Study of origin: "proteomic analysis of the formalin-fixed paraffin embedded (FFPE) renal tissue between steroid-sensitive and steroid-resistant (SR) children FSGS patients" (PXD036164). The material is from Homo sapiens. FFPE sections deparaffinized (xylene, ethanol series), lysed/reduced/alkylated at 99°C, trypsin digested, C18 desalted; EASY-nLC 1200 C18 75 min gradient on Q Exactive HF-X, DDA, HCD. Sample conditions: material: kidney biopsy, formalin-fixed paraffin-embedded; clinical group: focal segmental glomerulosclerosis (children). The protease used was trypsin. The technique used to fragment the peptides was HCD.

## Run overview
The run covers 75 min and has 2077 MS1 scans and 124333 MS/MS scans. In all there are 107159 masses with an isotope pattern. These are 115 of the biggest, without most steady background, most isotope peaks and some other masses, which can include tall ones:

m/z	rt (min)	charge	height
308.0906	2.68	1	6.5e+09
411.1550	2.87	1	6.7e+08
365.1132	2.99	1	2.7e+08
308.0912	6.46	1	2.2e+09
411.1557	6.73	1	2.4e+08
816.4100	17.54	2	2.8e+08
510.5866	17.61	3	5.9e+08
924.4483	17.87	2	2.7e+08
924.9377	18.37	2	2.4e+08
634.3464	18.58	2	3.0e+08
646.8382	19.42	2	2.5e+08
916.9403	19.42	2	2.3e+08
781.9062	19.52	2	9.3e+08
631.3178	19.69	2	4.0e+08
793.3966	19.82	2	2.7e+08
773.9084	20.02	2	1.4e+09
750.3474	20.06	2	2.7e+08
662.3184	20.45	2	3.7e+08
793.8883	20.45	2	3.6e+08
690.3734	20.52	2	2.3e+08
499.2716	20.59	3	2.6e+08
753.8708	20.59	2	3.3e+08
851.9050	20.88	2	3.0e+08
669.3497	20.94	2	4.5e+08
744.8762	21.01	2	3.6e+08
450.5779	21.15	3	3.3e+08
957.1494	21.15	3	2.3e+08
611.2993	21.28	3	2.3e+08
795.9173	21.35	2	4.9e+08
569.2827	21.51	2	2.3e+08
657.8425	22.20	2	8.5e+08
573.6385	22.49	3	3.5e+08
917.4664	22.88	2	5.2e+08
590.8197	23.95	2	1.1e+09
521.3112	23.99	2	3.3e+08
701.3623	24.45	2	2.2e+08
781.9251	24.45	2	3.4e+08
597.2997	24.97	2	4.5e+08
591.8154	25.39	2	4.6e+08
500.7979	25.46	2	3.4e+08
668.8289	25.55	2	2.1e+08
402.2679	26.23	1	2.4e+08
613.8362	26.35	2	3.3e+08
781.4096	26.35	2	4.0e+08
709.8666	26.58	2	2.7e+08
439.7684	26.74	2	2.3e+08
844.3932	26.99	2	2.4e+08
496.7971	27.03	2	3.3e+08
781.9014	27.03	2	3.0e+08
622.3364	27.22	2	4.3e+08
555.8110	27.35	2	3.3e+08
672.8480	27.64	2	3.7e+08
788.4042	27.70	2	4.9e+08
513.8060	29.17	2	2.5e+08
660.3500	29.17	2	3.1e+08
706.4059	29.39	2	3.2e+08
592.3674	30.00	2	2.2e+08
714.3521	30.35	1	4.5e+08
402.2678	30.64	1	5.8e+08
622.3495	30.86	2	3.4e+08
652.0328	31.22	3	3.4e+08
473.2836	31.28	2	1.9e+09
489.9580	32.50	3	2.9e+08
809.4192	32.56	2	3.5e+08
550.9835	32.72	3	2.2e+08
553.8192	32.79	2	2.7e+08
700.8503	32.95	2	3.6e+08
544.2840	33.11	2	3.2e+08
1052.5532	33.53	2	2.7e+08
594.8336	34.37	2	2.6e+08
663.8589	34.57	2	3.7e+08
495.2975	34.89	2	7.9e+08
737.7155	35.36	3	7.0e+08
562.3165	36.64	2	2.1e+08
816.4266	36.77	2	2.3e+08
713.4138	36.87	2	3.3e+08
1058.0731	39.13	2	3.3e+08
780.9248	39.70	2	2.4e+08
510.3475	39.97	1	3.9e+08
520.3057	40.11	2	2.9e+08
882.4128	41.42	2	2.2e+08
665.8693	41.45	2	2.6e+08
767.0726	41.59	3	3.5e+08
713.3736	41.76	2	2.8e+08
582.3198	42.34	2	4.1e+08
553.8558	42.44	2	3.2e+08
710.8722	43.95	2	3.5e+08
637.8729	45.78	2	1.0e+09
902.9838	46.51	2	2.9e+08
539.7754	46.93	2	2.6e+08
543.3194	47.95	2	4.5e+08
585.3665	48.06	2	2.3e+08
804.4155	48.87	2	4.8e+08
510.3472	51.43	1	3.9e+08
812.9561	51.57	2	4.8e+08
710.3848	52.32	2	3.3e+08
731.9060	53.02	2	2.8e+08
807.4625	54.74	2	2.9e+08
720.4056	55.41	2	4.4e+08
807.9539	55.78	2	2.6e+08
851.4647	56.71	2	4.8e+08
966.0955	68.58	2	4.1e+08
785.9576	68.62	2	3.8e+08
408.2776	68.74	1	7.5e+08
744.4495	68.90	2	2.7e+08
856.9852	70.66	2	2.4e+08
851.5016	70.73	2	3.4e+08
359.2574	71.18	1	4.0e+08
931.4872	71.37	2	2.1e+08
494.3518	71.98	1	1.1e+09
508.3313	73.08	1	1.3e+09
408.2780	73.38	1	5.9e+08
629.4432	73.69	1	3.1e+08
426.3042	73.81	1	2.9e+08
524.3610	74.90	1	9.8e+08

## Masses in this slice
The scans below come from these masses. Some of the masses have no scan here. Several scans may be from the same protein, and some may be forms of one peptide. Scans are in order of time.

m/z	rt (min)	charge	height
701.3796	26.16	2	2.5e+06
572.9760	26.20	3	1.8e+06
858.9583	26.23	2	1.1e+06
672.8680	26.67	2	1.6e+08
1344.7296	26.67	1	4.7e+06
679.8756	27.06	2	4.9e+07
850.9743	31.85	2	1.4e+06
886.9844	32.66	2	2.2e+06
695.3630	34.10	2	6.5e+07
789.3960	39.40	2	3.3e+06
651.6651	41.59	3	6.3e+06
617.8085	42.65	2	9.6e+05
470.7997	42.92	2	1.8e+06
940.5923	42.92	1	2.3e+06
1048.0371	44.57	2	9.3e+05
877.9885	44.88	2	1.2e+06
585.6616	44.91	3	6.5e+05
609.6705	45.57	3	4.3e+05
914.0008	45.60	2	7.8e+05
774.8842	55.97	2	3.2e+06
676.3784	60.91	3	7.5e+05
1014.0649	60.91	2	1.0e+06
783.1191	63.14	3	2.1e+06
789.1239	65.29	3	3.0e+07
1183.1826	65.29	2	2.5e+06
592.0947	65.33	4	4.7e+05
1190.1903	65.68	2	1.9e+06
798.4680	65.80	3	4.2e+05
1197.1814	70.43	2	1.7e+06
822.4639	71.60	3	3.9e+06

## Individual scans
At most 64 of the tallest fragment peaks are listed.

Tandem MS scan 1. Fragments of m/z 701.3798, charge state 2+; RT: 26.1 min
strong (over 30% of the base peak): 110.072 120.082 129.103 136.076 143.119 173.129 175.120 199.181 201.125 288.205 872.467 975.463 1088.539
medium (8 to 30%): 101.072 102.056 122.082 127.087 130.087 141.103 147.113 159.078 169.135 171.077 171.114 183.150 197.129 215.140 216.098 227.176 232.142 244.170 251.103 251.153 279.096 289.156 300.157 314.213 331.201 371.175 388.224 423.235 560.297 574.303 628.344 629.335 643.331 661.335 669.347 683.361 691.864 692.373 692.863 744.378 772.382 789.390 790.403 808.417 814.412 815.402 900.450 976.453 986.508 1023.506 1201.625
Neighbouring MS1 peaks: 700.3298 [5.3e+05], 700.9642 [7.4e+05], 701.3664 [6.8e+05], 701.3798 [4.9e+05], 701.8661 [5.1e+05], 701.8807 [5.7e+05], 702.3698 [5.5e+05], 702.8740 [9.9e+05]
Leading candidate: TVIIE[Carbamidomethyl]QSWGSPK
Chance of being right: 90%
Source protein: 60 kDa heat shock protein, mitochondrial (HSPD1, P10809)
Fragment matches: 173.129 a2, 201.125 b2, 129.103 y1-H2O, 975.463 y8, 1088.539 y9, 244.170 y2, 147.113 y1, 314.213 b3, 661.335 y6, 1201.625 y10, 789.390 y7, 101.072 immonium Q, 692.373 parent-H2O 2+, 692.863 parent-NH3 2+, 331.201 y3, 574.303 y5, 388.224 y4, 130.087 y1-NH3, 643.331 y6-H2O, 772.382 y7-NH3

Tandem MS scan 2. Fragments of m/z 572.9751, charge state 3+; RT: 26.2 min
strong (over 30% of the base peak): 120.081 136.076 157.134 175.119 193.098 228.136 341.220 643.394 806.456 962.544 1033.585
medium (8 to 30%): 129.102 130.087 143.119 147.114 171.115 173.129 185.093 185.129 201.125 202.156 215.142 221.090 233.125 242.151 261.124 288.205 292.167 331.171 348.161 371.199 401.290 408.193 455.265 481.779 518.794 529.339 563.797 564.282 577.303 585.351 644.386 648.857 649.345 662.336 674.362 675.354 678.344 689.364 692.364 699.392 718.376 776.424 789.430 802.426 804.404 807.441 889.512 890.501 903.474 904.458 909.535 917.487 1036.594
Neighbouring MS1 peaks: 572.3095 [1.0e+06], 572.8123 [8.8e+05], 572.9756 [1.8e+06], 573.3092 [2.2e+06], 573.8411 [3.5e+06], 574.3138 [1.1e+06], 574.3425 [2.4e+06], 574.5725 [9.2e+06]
Leading candidate: GYISPYFINTSK[Methyl]GQK
Chance of being right: 70%
Source protein: 60 kDa heat shock protein, mitochondrial (HSPD1, P10809), if the peptide is right
Fragment matches: 136.076 immonium Y, 193.098 a2, 120.081 immonium F, 129.102 y1-H2O, 776.424 y7, 648.857 y11 2+, 1036.594 y9, 889.512 y8, 692.364 y12 2+, 221.090 b2, 147.114 y1, 408.193 internal PYF, 130.087 y1-NH3, 518.794 y9 2+

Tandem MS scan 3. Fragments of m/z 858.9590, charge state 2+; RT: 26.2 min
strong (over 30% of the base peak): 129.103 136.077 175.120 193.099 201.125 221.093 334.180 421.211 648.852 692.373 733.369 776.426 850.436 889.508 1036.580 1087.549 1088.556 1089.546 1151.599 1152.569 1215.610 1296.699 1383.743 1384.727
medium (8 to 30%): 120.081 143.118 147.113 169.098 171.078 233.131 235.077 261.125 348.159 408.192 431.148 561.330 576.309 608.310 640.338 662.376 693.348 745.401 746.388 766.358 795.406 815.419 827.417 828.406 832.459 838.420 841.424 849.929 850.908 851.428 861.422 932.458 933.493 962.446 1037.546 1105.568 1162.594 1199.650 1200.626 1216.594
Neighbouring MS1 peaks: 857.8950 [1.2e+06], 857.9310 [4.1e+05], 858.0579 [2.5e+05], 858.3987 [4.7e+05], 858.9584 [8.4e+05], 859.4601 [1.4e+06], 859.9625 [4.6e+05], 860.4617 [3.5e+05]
Leading candidate: GYISPYFINTSK[Methyl]GQK
Chance of being right: 85%
Source protein: 60 kDa heat shock protein, mitochondrial (HSPD1, P10809)
Fragment matches: 1296.699 y11, 648.852 y11 2+, 776.426 y7, 221.093 b2, 136.077 immonium Y, 692.373 y12 2+, 201.125 internal IS, 129.103 y1-H2O, 1036.580 y9, 889.508 y8, 193.099 a2, 334.180 b3, 1383.743 y12, 850.436 parent-NH3 2+, 421.211 b4, 147.113 y1, 408.192 internal PYF, 1199.650 y10, 662.376 y6, 120.081 immonium F, 828.406 b7, 261.125 internal PY, 348.159 internal SPY, 233.131 internal PY-CO, 849.929 parent-H2O 2+, 561.330 y5, 693.348 b12 2+, 640.338 y11-NH3 2+

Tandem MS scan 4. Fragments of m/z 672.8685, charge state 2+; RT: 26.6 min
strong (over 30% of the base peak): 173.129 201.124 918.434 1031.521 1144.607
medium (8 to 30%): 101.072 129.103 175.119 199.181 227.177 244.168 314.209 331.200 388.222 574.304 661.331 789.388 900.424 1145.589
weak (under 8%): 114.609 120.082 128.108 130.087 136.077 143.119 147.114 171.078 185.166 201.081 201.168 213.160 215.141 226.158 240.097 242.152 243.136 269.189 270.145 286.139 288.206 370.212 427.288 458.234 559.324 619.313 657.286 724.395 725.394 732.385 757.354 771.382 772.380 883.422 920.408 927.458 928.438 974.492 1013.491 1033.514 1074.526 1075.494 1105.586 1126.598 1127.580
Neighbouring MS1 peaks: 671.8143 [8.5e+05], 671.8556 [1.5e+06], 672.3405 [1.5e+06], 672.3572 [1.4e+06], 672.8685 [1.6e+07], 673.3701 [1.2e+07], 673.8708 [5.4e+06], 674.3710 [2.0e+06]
Compared with scan 1, the neutral mass is about 57.02 Da lighter. Recurring here: scan 1's b3, y1, y2, y3, y4, y5, y6 and y7. Moved by the same mass: that scan's y8 to 918.434, y9 to 1031.521, y10 to 1144.607.
Leading candidate: TVIIEQSWGSPK
Chance of being right: 99%
Source protein: 60 kDa heat shock protein, mitochondrial (HSPD1, P10809)
Fragment matches: 173.129 a2, 201.124 b2, 918.434 y8, 1031.521 y9, 1144.607 y10, 314.209 b3, 199.181 internal II-CO, 244.168 y2, 661.331 y6, 789.388 y7, 331.200 y3, 388.222 y4, 227.177 internal II, 574.304 y5, 900.424 y8-H2O, 101.072 immonium Q, 129.103 y1-H2O, 370.212 y4-H2O, 243.136 internal IE, 147.114 y1, 771.382 y7-H2O, 215.141 internal IE-CO, 1126.598 y10-H2O, 130.087 y1-NH3, 185.166 internal VI-CO, 427.288 b4, 226.158 y2-H2O, 1127.580 y10-NH3, 213.160 internal VI

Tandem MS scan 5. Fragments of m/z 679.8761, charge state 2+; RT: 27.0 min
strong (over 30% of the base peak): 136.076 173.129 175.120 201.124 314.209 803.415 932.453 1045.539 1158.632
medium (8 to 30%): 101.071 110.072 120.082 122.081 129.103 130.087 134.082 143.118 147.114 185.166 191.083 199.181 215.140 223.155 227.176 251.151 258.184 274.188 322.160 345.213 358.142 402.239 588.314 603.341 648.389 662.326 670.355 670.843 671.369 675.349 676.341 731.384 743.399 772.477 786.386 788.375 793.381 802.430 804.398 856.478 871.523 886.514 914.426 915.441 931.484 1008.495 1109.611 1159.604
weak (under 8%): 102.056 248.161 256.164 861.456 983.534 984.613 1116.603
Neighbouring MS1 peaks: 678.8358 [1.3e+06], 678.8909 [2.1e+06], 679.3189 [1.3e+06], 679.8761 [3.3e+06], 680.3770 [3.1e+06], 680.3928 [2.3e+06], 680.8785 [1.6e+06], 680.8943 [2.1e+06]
Leading candidate: unassigned

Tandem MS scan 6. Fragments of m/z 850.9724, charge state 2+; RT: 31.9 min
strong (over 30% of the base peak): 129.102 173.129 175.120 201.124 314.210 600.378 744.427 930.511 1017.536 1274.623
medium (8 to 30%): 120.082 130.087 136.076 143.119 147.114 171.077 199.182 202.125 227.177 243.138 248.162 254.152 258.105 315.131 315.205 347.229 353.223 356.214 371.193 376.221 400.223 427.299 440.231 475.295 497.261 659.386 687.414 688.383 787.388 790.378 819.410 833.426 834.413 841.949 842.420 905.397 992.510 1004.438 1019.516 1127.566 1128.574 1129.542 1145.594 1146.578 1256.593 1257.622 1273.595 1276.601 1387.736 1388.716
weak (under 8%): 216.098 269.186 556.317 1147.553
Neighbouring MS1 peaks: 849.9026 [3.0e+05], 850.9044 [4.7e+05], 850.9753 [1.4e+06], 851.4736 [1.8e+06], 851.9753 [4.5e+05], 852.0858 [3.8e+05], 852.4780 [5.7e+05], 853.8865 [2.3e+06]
Against scan 1, this peptide measures about 299.19 Da heavier. Shared peaks include that scan's b2, b3 and y1. Shifted by that mass: scan 1's y4 to 687.414 (y6 here), y8 to 1274.623 (y11 here), y9 to 1387.736 (y12 here).
Leading candidate: TVIIEQSWGSPK[Formyl]VTK
Chance of being right: 90%
Source protein: 60 kDa heat shock protein, mitochondrial (HSPD1, P10809)
Fragment matches: 201.124 b2, 314.210 b3, 744.427 y7, 600.378 y5, 173.129 a2, 1274.623 y11, 1017.536 y9, 930.511 y8, 129.102 y1-H2O, 199.182 internal II-CO, 147.114 y1, 1128.574 y10-NH3, 1145.594 y10, 687.414 y6, 248.162 y2, 227.177 internal II, 1387.736 y12, 353.223 internal PK[Formyl]V, 427.299 b4, 254.152 internal PK[Formyl], 841.949 parent-H2O 2+, 130.087 y1-NH3, 1257.622 y11-NH3, 347.229 y3, 371.193 internal IEQ, 1127.566 y10-H2O, 216.098 internal QS

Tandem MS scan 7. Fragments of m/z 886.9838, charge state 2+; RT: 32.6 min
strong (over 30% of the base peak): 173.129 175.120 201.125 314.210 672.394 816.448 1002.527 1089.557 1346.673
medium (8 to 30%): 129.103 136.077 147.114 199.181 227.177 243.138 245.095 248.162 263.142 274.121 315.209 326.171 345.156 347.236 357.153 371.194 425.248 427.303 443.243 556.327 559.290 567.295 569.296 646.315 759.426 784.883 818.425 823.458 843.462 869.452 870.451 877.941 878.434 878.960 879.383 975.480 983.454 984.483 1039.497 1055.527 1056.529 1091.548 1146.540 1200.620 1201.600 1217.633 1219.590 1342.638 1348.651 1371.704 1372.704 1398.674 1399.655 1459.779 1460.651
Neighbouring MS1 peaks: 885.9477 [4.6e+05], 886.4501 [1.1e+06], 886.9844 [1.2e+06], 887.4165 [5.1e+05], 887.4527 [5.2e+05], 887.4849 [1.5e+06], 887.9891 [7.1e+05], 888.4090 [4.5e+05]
Relative to scan 6, this peptide measures about 72.02 Da heavier. Recurring here: scan 6's b2, b3, y1, y2 and y3. Moved by the same mass: that scan's y5 to 672.394, y6 to 759.426, y7 to 816.448, y8 to 1002.527, y9 to 1089.557.
Leading candidate: TVIIEQSWGSPK[Succinyl]VTK
Chance of being right: 90%
Source protein: 60 kDa heat shock protein, mitochondrial (HSPD1, P10809)
Fragment matches: 201.125 b2, 314.210 b3, 816.448 y7, 672.394 y5, 1089.557 y9, 1002.527 y8, 173.129 a2, 1346.673 y11, 759.426 y6, 129.103 y1-H2O, 1217.633 y10, 274.121 internal SW, 147.114 y1, 199.181 internal II-CO, 1459.779 y12, 1200.620 y10-NH3, 248.162 y2, 227.177 internal II, 347.236 y3, 326.171 internal PK[Succinyl], 371.194 internal IEQ, 556.327 b5

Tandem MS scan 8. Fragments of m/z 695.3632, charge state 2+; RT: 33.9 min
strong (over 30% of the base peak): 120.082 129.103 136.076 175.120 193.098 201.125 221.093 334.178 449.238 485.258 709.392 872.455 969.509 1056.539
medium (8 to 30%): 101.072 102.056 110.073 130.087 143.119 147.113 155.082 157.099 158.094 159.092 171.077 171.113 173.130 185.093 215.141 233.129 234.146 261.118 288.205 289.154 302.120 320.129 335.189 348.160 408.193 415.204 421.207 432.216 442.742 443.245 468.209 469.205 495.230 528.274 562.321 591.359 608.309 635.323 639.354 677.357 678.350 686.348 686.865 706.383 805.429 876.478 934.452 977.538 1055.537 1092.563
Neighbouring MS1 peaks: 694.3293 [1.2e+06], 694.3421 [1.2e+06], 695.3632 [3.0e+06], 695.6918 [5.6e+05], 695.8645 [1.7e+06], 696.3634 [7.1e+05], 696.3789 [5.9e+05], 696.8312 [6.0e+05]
Relative to scan 3, this peptide measures about 327.19 Da lighter. Recurring here: that scan's b2, b3, b4 and y1. Moved by the same mass: that scan's y5 to 234.146 (y2 here), y7 to 449.238 (y4 here), y8 to 562.321 (y5 here), y9 to 709.392 (y6 here), y10 to 872.455 (y7 here).
Leading candidate: GYISPYFINTSK
Chance of being right: 99%
Source protein: 60 kDa heat shock protein, mitochondrial (HSPD1, P10809)
Fragment matches: 969.509 y8, 193.098 a2, 136.076 immonium Y, 221.093 b2, 120.082 immonium F, 1056.539 y9, 201.125 internal IS, 709.392 y6, 449.238 y4, 129.103 y1-H2O, 485.258 y8 2+, 334.178 b3, 872.455 y7, 562.321 y5, 147.113 y1, 408.193 internal PYF, 173.130 internal IS-CO, 421.207 b4, 686.348 parent-H2O 2+, 130.087 y1-NH3, 157.099 internal SP-CO, 234.146 y2, 635.323 internal PYFIN, 185.093 internal SP

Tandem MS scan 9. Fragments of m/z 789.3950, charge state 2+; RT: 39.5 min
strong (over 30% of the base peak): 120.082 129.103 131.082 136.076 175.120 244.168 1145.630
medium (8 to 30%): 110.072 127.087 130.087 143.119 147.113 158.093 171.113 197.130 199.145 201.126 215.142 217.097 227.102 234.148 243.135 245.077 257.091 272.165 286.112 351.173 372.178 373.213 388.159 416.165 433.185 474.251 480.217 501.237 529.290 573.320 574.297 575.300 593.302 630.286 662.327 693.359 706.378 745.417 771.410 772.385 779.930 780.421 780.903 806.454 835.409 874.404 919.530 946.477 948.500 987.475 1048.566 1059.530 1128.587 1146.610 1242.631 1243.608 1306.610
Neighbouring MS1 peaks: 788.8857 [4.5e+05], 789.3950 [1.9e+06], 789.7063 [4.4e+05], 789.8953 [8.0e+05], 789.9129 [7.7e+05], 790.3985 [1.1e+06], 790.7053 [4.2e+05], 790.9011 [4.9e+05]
Leading candidate: [Carbamidomethyl]-TLNDELEIIEGM[Oxidation]K
Chance of being right: 35%
Competing matches: TLND[Carbamidomethyl]ELEIIEGM[Oxidation]K, 30%
The fragments leave the site open.
Source protein: 60 kDa heat shock protein, mitochondrial (HSPD1, P10809), if the peptide is right
Fragment matches under the best match: 244.168 a2, 129.103 y1-H2O, 131.082 a1, 272.165 b2, 147.113 y1, 1242.631 y11-CH4SO, 1306.610 y11, 593.302 y5, 480.217 y4, 835.409 y7, 351.173 y3, 706.378 y6, 372.178 internal ELE, 501.237 b4, 130.087 y1-NH3, 575.300 y5-H2O, 630.286 b5, 1128.587 y10-CH4SO, 948.500 y8, 1059.530 y9-H2O

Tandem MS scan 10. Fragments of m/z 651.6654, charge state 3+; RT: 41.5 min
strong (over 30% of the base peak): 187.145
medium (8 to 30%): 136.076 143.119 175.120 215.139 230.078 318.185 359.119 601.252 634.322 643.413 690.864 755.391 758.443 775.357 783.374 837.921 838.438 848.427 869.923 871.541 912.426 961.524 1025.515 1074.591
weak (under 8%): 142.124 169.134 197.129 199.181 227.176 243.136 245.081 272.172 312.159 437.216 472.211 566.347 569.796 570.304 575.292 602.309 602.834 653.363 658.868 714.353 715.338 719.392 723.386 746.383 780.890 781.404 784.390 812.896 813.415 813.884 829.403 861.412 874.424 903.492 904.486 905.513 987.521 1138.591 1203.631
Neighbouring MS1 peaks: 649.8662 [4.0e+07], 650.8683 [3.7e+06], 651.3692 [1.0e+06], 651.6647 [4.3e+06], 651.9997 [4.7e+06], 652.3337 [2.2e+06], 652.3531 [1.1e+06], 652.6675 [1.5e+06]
Leading candidate: TLNDELEIIEGM[Oxidation]K[Methyl]FDR
Chance of being right: 85%
Source protein: 60 kDa heat shock protein, mitochondrial (HSPD1, P10809)
Fragment matches: 187.145 a2, 175.120 y1, 215.139 b2, 869.923 y14 2+, 837.921 y14-CH4SO 2+, 359.119 internal NDE, 634.322 y10 2+, 230.078 internal ND, 1025.515 y8, 1074.591 y9-CH4SO, 690.864 y11 2+, 783.374 y6, 848.427 y7-CH4SO, 912.426 y7, 755.391 y12 2+, 1138.591 y9, 861.412 y14-NH3 2+, 812.896 y13 2+, 199.181 internal II-CO, 243.136 internal EL, 227.176 internal II, 746.383 y12-H2O 2+, 658.868 y11-CH4SO 2+, 569.796 y9 2+, 437.216 y3, 723.386 y12-CH4SO 2+, 197.129 b2-H2O, 312.159 b3-NH3

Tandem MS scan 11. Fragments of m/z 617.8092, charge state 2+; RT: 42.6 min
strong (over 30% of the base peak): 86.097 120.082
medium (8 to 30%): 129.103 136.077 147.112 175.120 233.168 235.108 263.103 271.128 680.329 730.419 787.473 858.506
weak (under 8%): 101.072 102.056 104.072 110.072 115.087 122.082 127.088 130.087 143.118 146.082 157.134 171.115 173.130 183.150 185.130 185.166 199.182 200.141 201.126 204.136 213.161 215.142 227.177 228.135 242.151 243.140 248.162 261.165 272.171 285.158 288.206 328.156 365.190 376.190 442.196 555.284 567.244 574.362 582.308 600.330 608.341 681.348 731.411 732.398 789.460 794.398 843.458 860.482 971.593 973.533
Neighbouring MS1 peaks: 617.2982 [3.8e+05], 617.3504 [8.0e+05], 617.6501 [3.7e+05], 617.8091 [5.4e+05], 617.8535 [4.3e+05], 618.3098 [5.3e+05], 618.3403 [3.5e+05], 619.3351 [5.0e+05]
Leading candidate: [Formyl]-EIGNIISDAM[Oxidation]K
Chance of being right: 75%
Source protein: 60 kDa heat shock protein, mitochondrial (HSPD1, P10809), if the peptide is right
Fragment matches: 86.097 immonium L/I, 129.103 y1-H2O, 271.128 b2, 680.329 y6, 147.112 y1, 567.244 y5, 328.156 b3, 102.056 immonium E, 442.196 b4, 130.087 y1-NH3, 285.158 internal IGN, 555.284 b5, 365.190 y3, 843.458 y8-CH4SO

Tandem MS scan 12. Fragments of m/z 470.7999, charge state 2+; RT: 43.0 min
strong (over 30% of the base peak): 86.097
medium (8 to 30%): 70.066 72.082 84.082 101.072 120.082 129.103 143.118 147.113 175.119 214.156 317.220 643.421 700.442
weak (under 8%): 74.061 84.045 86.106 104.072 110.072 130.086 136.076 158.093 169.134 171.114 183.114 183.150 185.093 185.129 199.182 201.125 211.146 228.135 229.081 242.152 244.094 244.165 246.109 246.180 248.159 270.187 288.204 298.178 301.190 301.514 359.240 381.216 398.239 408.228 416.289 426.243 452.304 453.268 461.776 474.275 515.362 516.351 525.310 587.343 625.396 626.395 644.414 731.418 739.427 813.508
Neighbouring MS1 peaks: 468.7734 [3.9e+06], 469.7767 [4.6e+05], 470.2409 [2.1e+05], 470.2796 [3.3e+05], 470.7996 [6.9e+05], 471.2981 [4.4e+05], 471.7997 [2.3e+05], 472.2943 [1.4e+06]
Leading candidate: [Formyl]-VGLQVVAVK
Chance of being right: 85%
Source protein: 60 kDa heat shock protein, mitochondrial (HSPD1, P10809)
Fragment matches: 86.097 immonium L/I, 72.082 immonium V, 214.156 internal LQ-CO, 147.113 y1, 101.072 immonium Q, 129.103 y1-H2O, 643.421 y6, 143.118 internal GL-CO, 84.082 immonium K-NH3, 317.220 y3, 242.152 internal LQ, 626.395 y6-NH3, 515.362 y5, 270.187 a3, 298.178 b3, 130.086 y1-NH3, 416.289 y4, 84.045 immonium Q-NH3, 246.180 y2, 171.114 internal GL, 398.239 a4, 426.243 b4, 408.228 b4-H2O, 525.310 b5, 185.093 b2, 228.135 internal QV, 813.508 y8

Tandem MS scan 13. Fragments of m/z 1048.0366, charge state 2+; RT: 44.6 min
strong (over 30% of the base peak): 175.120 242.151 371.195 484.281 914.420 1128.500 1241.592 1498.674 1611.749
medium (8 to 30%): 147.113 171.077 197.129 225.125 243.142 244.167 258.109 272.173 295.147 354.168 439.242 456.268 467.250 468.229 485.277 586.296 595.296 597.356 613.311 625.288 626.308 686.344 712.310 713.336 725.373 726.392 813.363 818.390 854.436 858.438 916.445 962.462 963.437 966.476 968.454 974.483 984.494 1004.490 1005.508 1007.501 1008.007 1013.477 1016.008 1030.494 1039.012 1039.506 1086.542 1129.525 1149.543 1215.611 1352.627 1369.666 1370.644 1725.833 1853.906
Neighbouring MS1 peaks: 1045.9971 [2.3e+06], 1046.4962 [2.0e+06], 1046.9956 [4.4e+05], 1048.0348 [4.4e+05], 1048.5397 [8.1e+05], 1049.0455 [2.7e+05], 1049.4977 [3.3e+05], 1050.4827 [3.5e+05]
Leading candidate: IQEIIEQLDVTTSEYE[Carbamidomethyl]K
Chance of being right: 35%
Competing matches: IQEIIEQLDVTTSE[Carbamidomethyl]YEK, 35%
The fragments leave the site open.
Source protein: 60 kDa heat shock protein, mitochondrial (HSPD1, P10809), if the peptide is right
Fragment matches under the best match: 371.195 b3, 242.151 b2, 1498.674 y12, 484.281 b4, 914.420 y7, 1128.500 y9, 1611.749 y13, 1241.592 y10, 813.363 y6, 1013.477 y8, 1369.666 y11, 1039.506 parent-NH3 2+, 712.310 y5, 147.113 y1, 258.109 internal QE, 1352.627 y11-NH3, 1039.012 parent-H2O 2+, 625.288 y4, 225.125 b2-NH3, 854.436 y14-NH3 2+, 1853.906 y15, 467.250 b4-NH3, 726.392 b6, 354.168 b3-NH3, 597.356 b5

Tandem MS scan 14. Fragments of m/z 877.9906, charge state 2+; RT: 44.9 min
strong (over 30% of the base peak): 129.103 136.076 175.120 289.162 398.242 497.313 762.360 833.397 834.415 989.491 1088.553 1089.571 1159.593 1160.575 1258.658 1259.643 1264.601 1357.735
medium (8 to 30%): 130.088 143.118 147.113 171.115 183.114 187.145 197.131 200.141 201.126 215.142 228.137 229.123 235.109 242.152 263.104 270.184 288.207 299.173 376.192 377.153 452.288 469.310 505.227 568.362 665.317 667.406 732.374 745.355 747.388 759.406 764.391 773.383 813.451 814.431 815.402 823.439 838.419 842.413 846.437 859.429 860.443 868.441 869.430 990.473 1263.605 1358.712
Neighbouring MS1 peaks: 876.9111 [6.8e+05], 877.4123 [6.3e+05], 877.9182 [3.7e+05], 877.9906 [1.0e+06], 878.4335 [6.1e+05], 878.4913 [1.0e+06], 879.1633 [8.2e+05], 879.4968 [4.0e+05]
Leading candidate: VGLQVVAVK[Formyl]APGFGDNR
Chance of being right: 90%
Source protein: 60 kDa heat shock protein, mitochondrial (HSPD1, P10809)
Fragment matches: 1159.593 y11, 175.120 y1, 762.360 y7, 1258.658 y12, 989.491 y9, 398.242 b4, 833.397 y8, 1088.553 y10, 497.313 b5, 129.103 a2, 289.162 y2, 1357.735 y13, 299.173 internal GLQ, 143.118 internal GL-CO, 228.137 internal QV, 200.141 internal QV-CO, 242.152 internal LQ, 270.184 b3, 667.406 b7, 171.115 internal GL, 665.317 y6

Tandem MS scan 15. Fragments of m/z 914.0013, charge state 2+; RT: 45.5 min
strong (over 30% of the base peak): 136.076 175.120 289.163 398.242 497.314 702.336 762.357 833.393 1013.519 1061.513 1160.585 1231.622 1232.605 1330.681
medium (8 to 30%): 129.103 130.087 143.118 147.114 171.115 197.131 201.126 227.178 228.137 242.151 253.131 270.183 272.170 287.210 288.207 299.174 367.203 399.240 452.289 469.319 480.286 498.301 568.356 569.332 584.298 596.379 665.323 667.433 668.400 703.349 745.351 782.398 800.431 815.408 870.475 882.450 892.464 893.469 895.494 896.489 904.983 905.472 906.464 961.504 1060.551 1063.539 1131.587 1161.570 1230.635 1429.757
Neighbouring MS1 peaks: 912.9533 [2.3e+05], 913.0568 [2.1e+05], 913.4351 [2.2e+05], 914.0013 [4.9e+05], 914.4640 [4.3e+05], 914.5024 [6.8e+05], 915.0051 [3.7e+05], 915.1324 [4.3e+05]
Compared with scan 14, the neutral mass is about 72.02 Da heavier. Recurring here: scan 14's b3, b4, b5, y1, y2, y7 and y8. Shifted by that mass: scan 14's y9 to 1061.513, y10 to 1160.585, y11 to 1231.622, y12 to 1330.681, y13 to 1429.757.
Leading candidate: VGLQVVAVK[Succinyl]APGFGDNR
Chance of being right: 90%
Source protein: 60 kDa heat shock protein, mitochondrial (HSPD1, P10809)
Fragment matches: 762.357 y7, 1231.622 y11, 833.393 y8, 1061.513 y9, 1330.681 y12, 175.120 y1, 398.242 b4, 289.163 y2, 1160.585 y10, 497.314 b5, 129.103 a2, 1429.757 y13, 299.174 internal GLQ, 171.115 internal GL, 143.118 internal GL-CO, 905.472 parent-NH3 2+, 242.151 internal LQ, 469.319 a5, 228.137 internal QV, 904.983 parent-H2O 2+, 270.183 b3, 480.286 b5-NH3, 596.379 b6

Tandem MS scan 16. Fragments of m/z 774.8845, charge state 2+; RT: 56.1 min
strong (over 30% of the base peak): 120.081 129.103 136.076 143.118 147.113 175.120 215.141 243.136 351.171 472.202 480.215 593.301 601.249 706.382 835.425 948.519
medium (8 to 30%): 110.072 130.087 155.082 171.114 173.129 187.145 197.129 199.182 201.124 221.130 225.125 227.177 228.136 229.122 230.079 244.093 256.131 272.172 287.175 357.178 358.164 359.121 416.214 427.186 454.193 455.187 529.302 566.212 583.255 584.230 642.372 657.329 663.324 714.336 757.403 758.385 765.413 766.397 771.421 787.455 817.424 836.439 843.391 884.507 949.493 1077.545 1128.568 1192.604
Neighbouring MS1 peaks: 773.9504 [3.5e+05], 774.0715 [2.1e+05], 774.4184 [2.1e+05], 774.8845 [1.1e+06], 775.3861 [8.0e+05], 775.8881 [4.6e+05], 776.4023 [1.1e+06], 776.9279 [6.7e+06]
Leading candidate: [Formyl]-TLNDELEIIEGM[Oxidation]K
Chance of being right: 90%
Source protein: 60 kDa heat shock protein, mitochondrial (HSPD1, P10809)
Fragment matches: 243.136 b2, 351.171 y3, 129.103 y1-H2O, 835.425 y7, 593.301 y5, 601.249 b5, 480.215 y4, 147.113 y1, 215.141 a2, 948.519 y8, 472.202 b4, 706.382 y6, 416.214 y4-CH4SO, 884.507 y8-CH4SO, 529.302 y5-CH4SO, 1077.545 y9, 225.125 b2-H2O, 714.336 b6, 817.424 y7-H2O, 454.193 b4-H2O, 358.164 internal DEL, 130.087 y1-NH3, 287.175 y3-CH4SO, 357.178 b3, 359.121 internal NDE

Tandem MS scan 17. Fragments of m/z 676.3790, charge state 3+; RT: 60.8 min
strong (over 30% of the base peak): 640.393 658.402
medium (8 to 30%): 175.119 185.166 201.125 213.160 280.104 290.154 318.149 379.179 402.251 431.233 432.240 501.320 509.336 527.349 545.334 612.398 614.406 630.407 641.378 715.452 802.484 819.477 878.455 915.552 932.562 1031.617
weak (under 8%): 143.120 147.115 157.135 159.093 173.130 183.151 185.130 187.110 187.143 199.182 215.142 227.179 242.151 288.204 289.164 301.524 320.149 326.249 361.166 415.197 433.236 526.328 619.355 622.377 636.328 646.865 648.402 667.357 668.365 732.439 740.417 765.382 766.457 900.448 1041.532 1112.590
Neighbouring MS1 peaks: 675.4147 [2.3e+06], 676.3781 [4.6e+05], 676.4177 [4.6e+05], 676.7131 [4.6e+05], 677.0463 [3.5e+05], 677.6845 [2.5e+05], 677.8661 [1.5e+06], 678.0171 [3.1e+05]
Leading candidate: VIIAEDVDGEALSTLVLNR
Chance of being right: 99%
Source protein: 60 kDa heat shock protein, mitochondrial (HSPD1, P10809)
Fragment matches: 802.484 y7, 185.166 a2, 213.160 b2, 175.119 y1, 501.320 y4, 715.452 y6, 614.406 y5, 402.251 y3, 915.552 y8, 1041.532 b10, 289.164 y2, 326.249 b3, 740.417 b7, 526.328 b5

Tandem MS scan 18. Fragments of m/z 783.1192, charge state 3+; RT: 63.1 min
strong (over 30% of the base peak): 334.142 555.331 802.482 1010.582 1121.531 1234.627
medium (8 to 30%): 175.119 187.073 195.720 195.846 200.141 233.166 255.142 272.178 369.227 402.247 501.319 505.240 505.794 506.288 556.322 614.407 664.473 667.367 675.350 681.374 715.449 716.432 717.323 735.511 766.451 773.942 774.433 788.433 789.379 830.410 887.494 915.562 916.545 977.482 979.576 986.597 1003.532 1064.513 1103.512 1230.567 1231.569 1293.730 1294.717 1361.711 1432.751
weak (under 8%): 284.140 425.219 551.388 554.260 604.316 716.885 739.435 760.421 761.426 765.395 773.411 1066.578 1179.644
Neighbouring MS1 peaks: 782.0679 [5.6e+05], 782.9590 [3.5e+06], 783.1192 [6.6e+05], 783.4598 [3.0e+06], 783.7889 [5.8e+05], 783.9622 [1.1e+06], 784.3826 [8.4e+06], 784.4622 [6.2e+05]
Relative to scan 17, this peptide measures about 320.22 Da heavier. Recurring here: scan 17's y1, y3, y4, y5, y6, y7 and y8.
Leading candidate: KPLVIIAEDVD[Dehydrated]GEALSTLVLNR
Chance of being right: 65%
Competing matches: KPLVIIAEDVDGE[Dehydrated]ALSTLVLNR, 20%
The fragments leave the site open.
Source protein: 60 kDa heat shock protein, mitochondrial (HSPD1, P10809)
Fragment matches under the best match: 802.482 y7, 501.319 y4, 715.449 y6, 1432.751 b14, 175.119 y1, 915.562 y8, 979.576 b9, 402.247 y3, 614.407 y5, 986.597 y9, 681.374 b13 2+, 664.473 b6, 1361.711 b13, 735.511 b7, 716.885 b14 2+, 551.388 b5

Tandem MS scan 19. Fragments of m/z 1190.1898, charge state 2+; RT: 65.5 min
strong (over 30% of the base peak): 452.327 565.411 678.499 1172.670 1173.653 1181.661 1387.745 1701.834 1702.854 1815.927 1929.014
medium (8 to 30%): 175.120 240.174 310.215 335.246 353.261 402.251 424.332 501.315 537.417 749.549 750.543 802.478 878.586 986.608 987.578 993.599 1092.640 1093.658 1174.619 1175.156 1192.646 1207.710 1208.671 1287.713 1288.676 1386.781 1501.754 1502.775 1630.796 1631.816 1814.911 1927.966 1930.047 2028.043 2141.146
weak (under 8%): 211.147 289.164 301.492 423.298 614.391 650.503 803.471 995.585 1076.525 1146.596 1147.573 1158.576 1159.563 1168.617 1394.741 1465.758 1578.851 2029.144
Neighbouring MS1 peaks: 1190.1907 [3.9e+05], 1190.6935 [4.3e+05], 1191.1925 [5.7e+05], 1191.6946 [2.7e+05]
Against scan 17, the neutral mass is about 352.25 Da heavier. Recurring here: that scan's y1, y2, y3, y4, y5 and y7. Shifted by that mass: scan 17's b2 to 565.411 (b5 here), b3 to 678.499 (b6 here), b5 to 878.586 (b8 here).
Leading candidate: K[Methyl]PLVIIAEDVDGEALSTLVLNR
Chance of being right: 80%
Competing matches: PK[Methyl]LVIIAEDVDGEALSTLVLNR, 5%
These differ by one swap of neighbours.
Source protein: 60 kDa heat shock protein, mitochondrial (HSPD1, P10809), if the peptide is right
Fragment matches under the best match: 1181.661 parent-NH3 2+, 1172.670 y11, 565.411 b5, 678.499 b6, 452.327 b4, 1701.834 y16, 175.120 y1, 1207.710 b11, 335.246 b3-H2O, 993.599 b9, 1386.781 y13, 240.174 b2, 1630.796 y15, 1287.713 y12, 986.608 y9, 402.251 y3, 802.478 y7, 353.261 b3, 537.417 a5, 878.586 b8, 424.332 a4, 310.215 internal PLV, 501.315 y4, 423.298 internal PLVI, 211.147 internal PL, 650.503 a6, 289.164 y2, 614.391 y5

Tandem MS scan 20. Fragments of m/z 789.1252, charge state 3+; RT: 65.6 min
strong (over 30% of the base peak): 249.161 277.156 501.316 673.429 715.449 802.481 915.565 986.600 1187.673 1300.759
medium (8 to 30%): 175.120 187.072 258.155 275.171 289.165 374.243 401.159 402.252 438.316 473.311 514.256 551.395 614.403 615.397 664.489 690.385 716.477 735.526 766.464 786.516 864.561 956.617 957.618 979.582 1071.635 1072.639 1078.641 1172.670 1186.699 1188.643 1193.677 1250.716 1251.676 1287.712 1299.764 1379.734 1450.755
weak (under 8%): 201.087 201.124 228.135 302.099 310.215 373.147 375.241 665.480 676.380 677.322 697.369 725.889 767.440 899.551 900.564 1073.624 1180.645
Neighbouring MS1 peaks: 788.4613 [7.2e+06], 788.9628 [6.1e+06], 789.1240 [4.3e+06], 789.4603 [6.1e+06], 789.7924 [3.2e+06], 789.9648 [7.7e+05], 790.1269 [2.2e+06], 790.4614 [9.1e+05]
Relative to scan 17, this peptide measures about 338.24 Da heavier. Recurring here: that scan's y1, y2, y3, y4, y5, y6, y7 and y8. Shifted by that mass: scan 17's b2 to 551.395 (b5 here), b3 to 664.489 (b6 here), b5 to 864.561 (b8 here), b7 to 1078.641 (b10 here).
Leading candidate: KPLVIIAEDVDGEALSTLVLNR
Chance of being right: 99%
Source protein: 60 kDa heat shock protein, mitochondrial (HSPD1, P10809)
Fragment matches: 802.481 y7, 915.565 y8, 715.449 y6, 501.316 y4, 986.600 y9, 979.582 b9, 614.403 y5, 402.252 y3, 664.489 b6, 175.120 y1, 1078.641 b10, 289.165 y2, 1450.755 b14, 551.395 b5, 1193.677 b11, 690.385 b13 2+, 438.316 b4, 1250.716 b12, 187.072 internal GE, 1172.670 y11, 1287.712 y12, 864.561 b8, 735.526 b7, 1379.734 b13, 228.135 internal LN, 201.124 internal LS, 310.215 internal PLV, 725.889 b14 2+, 302.099 internal DGE, 676.380 y19 3+, 201.087 internal AE

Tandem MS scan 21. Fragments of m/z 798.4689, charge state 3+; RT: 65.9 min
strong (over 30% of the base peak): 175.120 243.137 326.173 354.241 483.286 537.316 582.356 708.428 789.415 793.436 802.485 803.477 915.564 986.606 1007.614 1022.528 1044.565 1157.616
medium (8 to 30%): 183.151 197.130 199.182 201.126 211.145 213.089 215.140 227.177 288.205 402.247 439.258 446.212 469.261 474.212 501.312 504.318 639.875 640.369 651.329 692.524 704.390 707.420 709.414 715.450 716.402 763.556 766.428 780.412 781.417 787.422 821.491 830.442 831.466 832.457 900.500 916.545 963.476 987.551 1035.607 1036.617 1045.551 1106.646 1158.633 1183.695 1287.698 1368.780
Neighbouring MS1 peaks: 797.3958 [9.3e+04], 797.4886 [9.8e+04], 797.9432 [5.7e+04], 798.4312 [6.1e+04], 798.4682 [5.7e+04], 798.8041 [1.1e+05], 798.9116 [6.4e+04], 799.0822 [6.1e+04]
Leading candidate: unknown

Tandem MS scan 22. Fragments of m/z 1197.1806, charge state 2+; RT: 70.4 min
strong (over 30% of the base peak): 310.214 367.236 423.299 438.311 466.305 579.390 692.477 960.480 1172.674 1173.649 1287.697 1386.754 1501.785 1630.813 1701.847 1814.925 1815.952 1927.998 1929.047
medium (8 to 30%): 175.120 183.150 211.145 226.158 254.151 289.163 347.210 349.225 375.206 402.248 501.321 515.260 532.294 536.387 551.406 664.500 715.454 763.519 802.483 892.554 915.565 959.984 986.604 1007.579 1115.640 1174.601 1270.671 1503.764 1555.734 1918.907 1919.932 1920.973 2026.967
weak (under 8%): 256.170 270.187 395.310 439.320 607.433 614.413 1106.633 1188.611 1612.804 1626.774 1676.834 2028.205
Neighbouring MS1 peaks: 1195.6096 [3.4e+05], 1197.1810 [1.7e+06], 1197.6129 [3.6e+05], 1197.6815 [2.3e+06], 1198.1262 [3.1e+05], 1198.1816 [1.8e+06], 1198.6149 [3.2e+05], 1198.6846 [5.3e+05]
Compared with scan 20, the neutral mass is about 27.99 Da heavier. Shared peaks include scan 20's y3, y4, y6, y7, y8, y9, y11 and y12. Shifted by that mass: scan 20's b4 to 466.305, b5 to 579.390, b6 to 692.477, b7 to 763.519, b8 to 892.554.
Leading candidate: K[Formyl]PLVIIAEDVDGEALSTLVLNR
Chance of being right: 70%
Competing matches: [Formyl]-KPLVIIAEDVDGEALSTLVLNR, 20%
The fragments leave the site open.
Source protein: 60 kDa heat shock protein, mitochondrial (HSPD1, P10809)
Fragment matches under the best match: 466.305 b4, 1701.847 y16, 1172.674 y11, 1287.697 y12, 367.236 b3, 579.390 b5, 1814.925 y17, 1386.754 y13, 1630.813 y15, 310.214 internal PLV, 1501.785 y14, 438.311 a4, 692.477 b6, 423.299 internal PLVI, 254.151 b2, 402.248 y3, 1007.579 b9, 211.145 internal PL, 802.483 y7, 175.120 y1, 986.604 y9, 763.519 b7, 536.387 internal PLVII, 501.321 y4, 226.158 a2, 915.565 y8, 289.163 y2, 349.225 b3-H2O, 892.554 b8, 183.150 internal PL-CO, 1115.640 y10, 715.454 y6, 1270.671 y12-NH3, 1612.804 y15-H2O, 1106.633 b10

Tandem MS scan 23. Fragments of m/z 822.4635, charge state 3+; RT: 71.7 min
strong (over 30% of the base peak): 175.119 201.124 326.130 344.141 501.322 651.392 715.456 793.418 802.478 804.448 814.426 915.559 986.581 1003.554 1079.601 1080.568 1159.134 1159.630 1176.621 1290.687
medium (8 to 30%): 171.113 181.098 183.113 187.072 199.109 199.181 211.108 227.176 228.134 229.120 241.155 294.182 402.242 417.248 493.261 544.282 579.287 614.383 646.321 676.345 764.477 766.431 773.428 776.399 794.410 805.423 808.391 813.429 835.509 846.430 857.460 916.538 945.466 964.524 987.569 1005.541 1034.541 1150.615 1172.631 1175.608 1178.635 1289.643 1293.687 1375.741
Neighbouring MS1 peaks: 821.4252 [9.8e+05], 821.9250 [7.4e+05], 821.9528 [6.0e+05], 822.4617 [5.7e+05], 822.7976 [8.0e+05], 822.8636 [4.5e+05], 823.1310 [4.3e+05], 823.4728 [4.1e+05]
Against scan 20, this peptide measures about 100.01 Da heavier. The peaks in common include scan 20's y1, y3, y4, y6, y7, y8 and y9. Moved by the same mass: scan 20's b9 to 1079.601, b11 to 1293.687.
Leading candidate: K[Succinyl]PLVIIAEDVDGEALSTLVLNR
Chance of being right: 80%
Source protein: 60 kDa heat shock protein, mitochondrial (HSPD1, P10809), if the peptide is right
Fragment matches: 802.478 y7, 175.119 y1, 201.124 a1, 1079.601 b9, 915.559 y8, 986.581 y9, 501.322 y4, 1080.568 b20-NH3 2+, 715.456 y6, 764.477 b6, 402.242 y3, 1005.541 y19-NH3 2+, 1293.687 b11, 964.524 y18 2+

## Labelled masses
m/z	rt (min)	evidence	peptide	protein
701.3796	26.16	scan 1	TVIIE[Carbamidomethyl]QSWGSPK	HSPD1
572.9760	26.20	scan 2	GYISPYFINTSK[Methyl]GQK (uncertain)	HSPD1, if the peptide is right
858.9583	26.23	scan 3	GYISPYFINTSK[Methyl]GQK	HSPD1
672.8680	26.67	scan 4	TVIIEQSWGSPK	HSPD1
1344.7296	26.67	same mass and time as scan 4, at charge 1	TVIIEQSWGSPK	HSPD1
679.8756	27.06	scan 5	no label	-
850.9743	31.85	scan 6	TVIIEQSWGSPK[Formyl]VTK	HSPD1
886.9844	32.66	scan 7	TVIIEQSWGSPK[Succinyl]VTK	HSPD1
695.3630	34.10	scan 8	GYISPYFINTSK	HSPD1
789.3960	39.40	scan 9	[Carbamidomethyl]-TLNDELEIIEGM[Oxidation]K (only a guess)	HSPD1, if the peptide is right
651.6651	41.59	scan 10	TLNDELEIIEGM[Oxidation]K[Methyl]FDR	HSPD1
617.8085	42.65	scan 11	[Formyl]-EIGNIISDAM[Oxidation]K (uncertain)	HSPD1, if the peptide is right
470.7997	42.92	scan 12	[Formyl]-VGLQVVAVK	HSPD1
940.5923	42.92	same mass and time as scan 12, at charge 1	[Formyl]-VGLQVVAVK	HSPD1
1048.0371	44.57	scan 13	IQEIIEQLDVTTSEYE[Carbamidomethyl]K (only a guess)	HSPD1, if the peptide is right
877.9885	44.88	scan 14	VGLQVVAVK[Formyl]APGFGDNR	HSPD1
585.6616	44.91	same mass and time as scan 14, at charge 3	VGLQVVAVK[Formyl]APGFGDNR	HSPD1
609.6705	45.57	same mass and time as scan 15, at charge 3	VGLQVVAVK[Succinyl]APGFGDNR	HSPD1
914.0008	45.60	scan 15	VGLQVVAVK[Succinyl]APGFGDNR	HSPD1
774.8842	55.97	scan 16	[Formyl]-TLNDELEIIEGM[Oxidation]K	HSPD1
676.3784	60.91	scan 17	VIIAEDVDGEALSTLVLNR	HSPD1
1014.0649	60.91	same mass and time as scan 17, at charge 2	VIIAEDVDGEALSTLVLNR	HSPD1
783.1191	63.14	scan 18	KPLVIIAEDVD[Dehydrated]GEALSTLVLNR (site uncertain)	HSPD1
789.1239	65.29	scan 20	KPLVIIAEDVDGEALSTLVLNR	HSPD1
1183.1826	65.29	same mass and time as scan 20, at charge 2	KPLVIIAEDVDGEALSTLVLNR	HSPD1
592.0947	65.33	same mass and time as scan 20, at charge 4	KPLVIIAEDVDGEALSTLVLNR	HSPD1
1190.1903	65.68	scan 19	K[Methyl]PLVIIAEDVDGEALSTLVLNR (uncertain)	HSPD1, if the peptide is right
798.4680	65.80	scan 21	no label	-
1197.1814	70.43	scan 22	K[Formyl]PLVIIAEDVDGEALSTLVLNR (site uncertain)	HSPD1
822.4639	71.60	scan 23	K[Succinyl]PLVIIAEDVDGEALSTLVLNR (uncertain)	HSPD1, if the peptide is right

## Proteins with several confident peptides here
- Scans 1, 3, 4, 6, 7, 8, 10, 12, 14, 15, 16, 17, 18, 20 and 22: 10 peptides of 60 kDa heat shock protein, mitochondrial (HSPD1, P10809). These scans cover residues 61-75, 206-236, 269-290 and 293-309 of its 573 residues. Scans 2, 9, 11, 13, 19 and 23 may belong here too.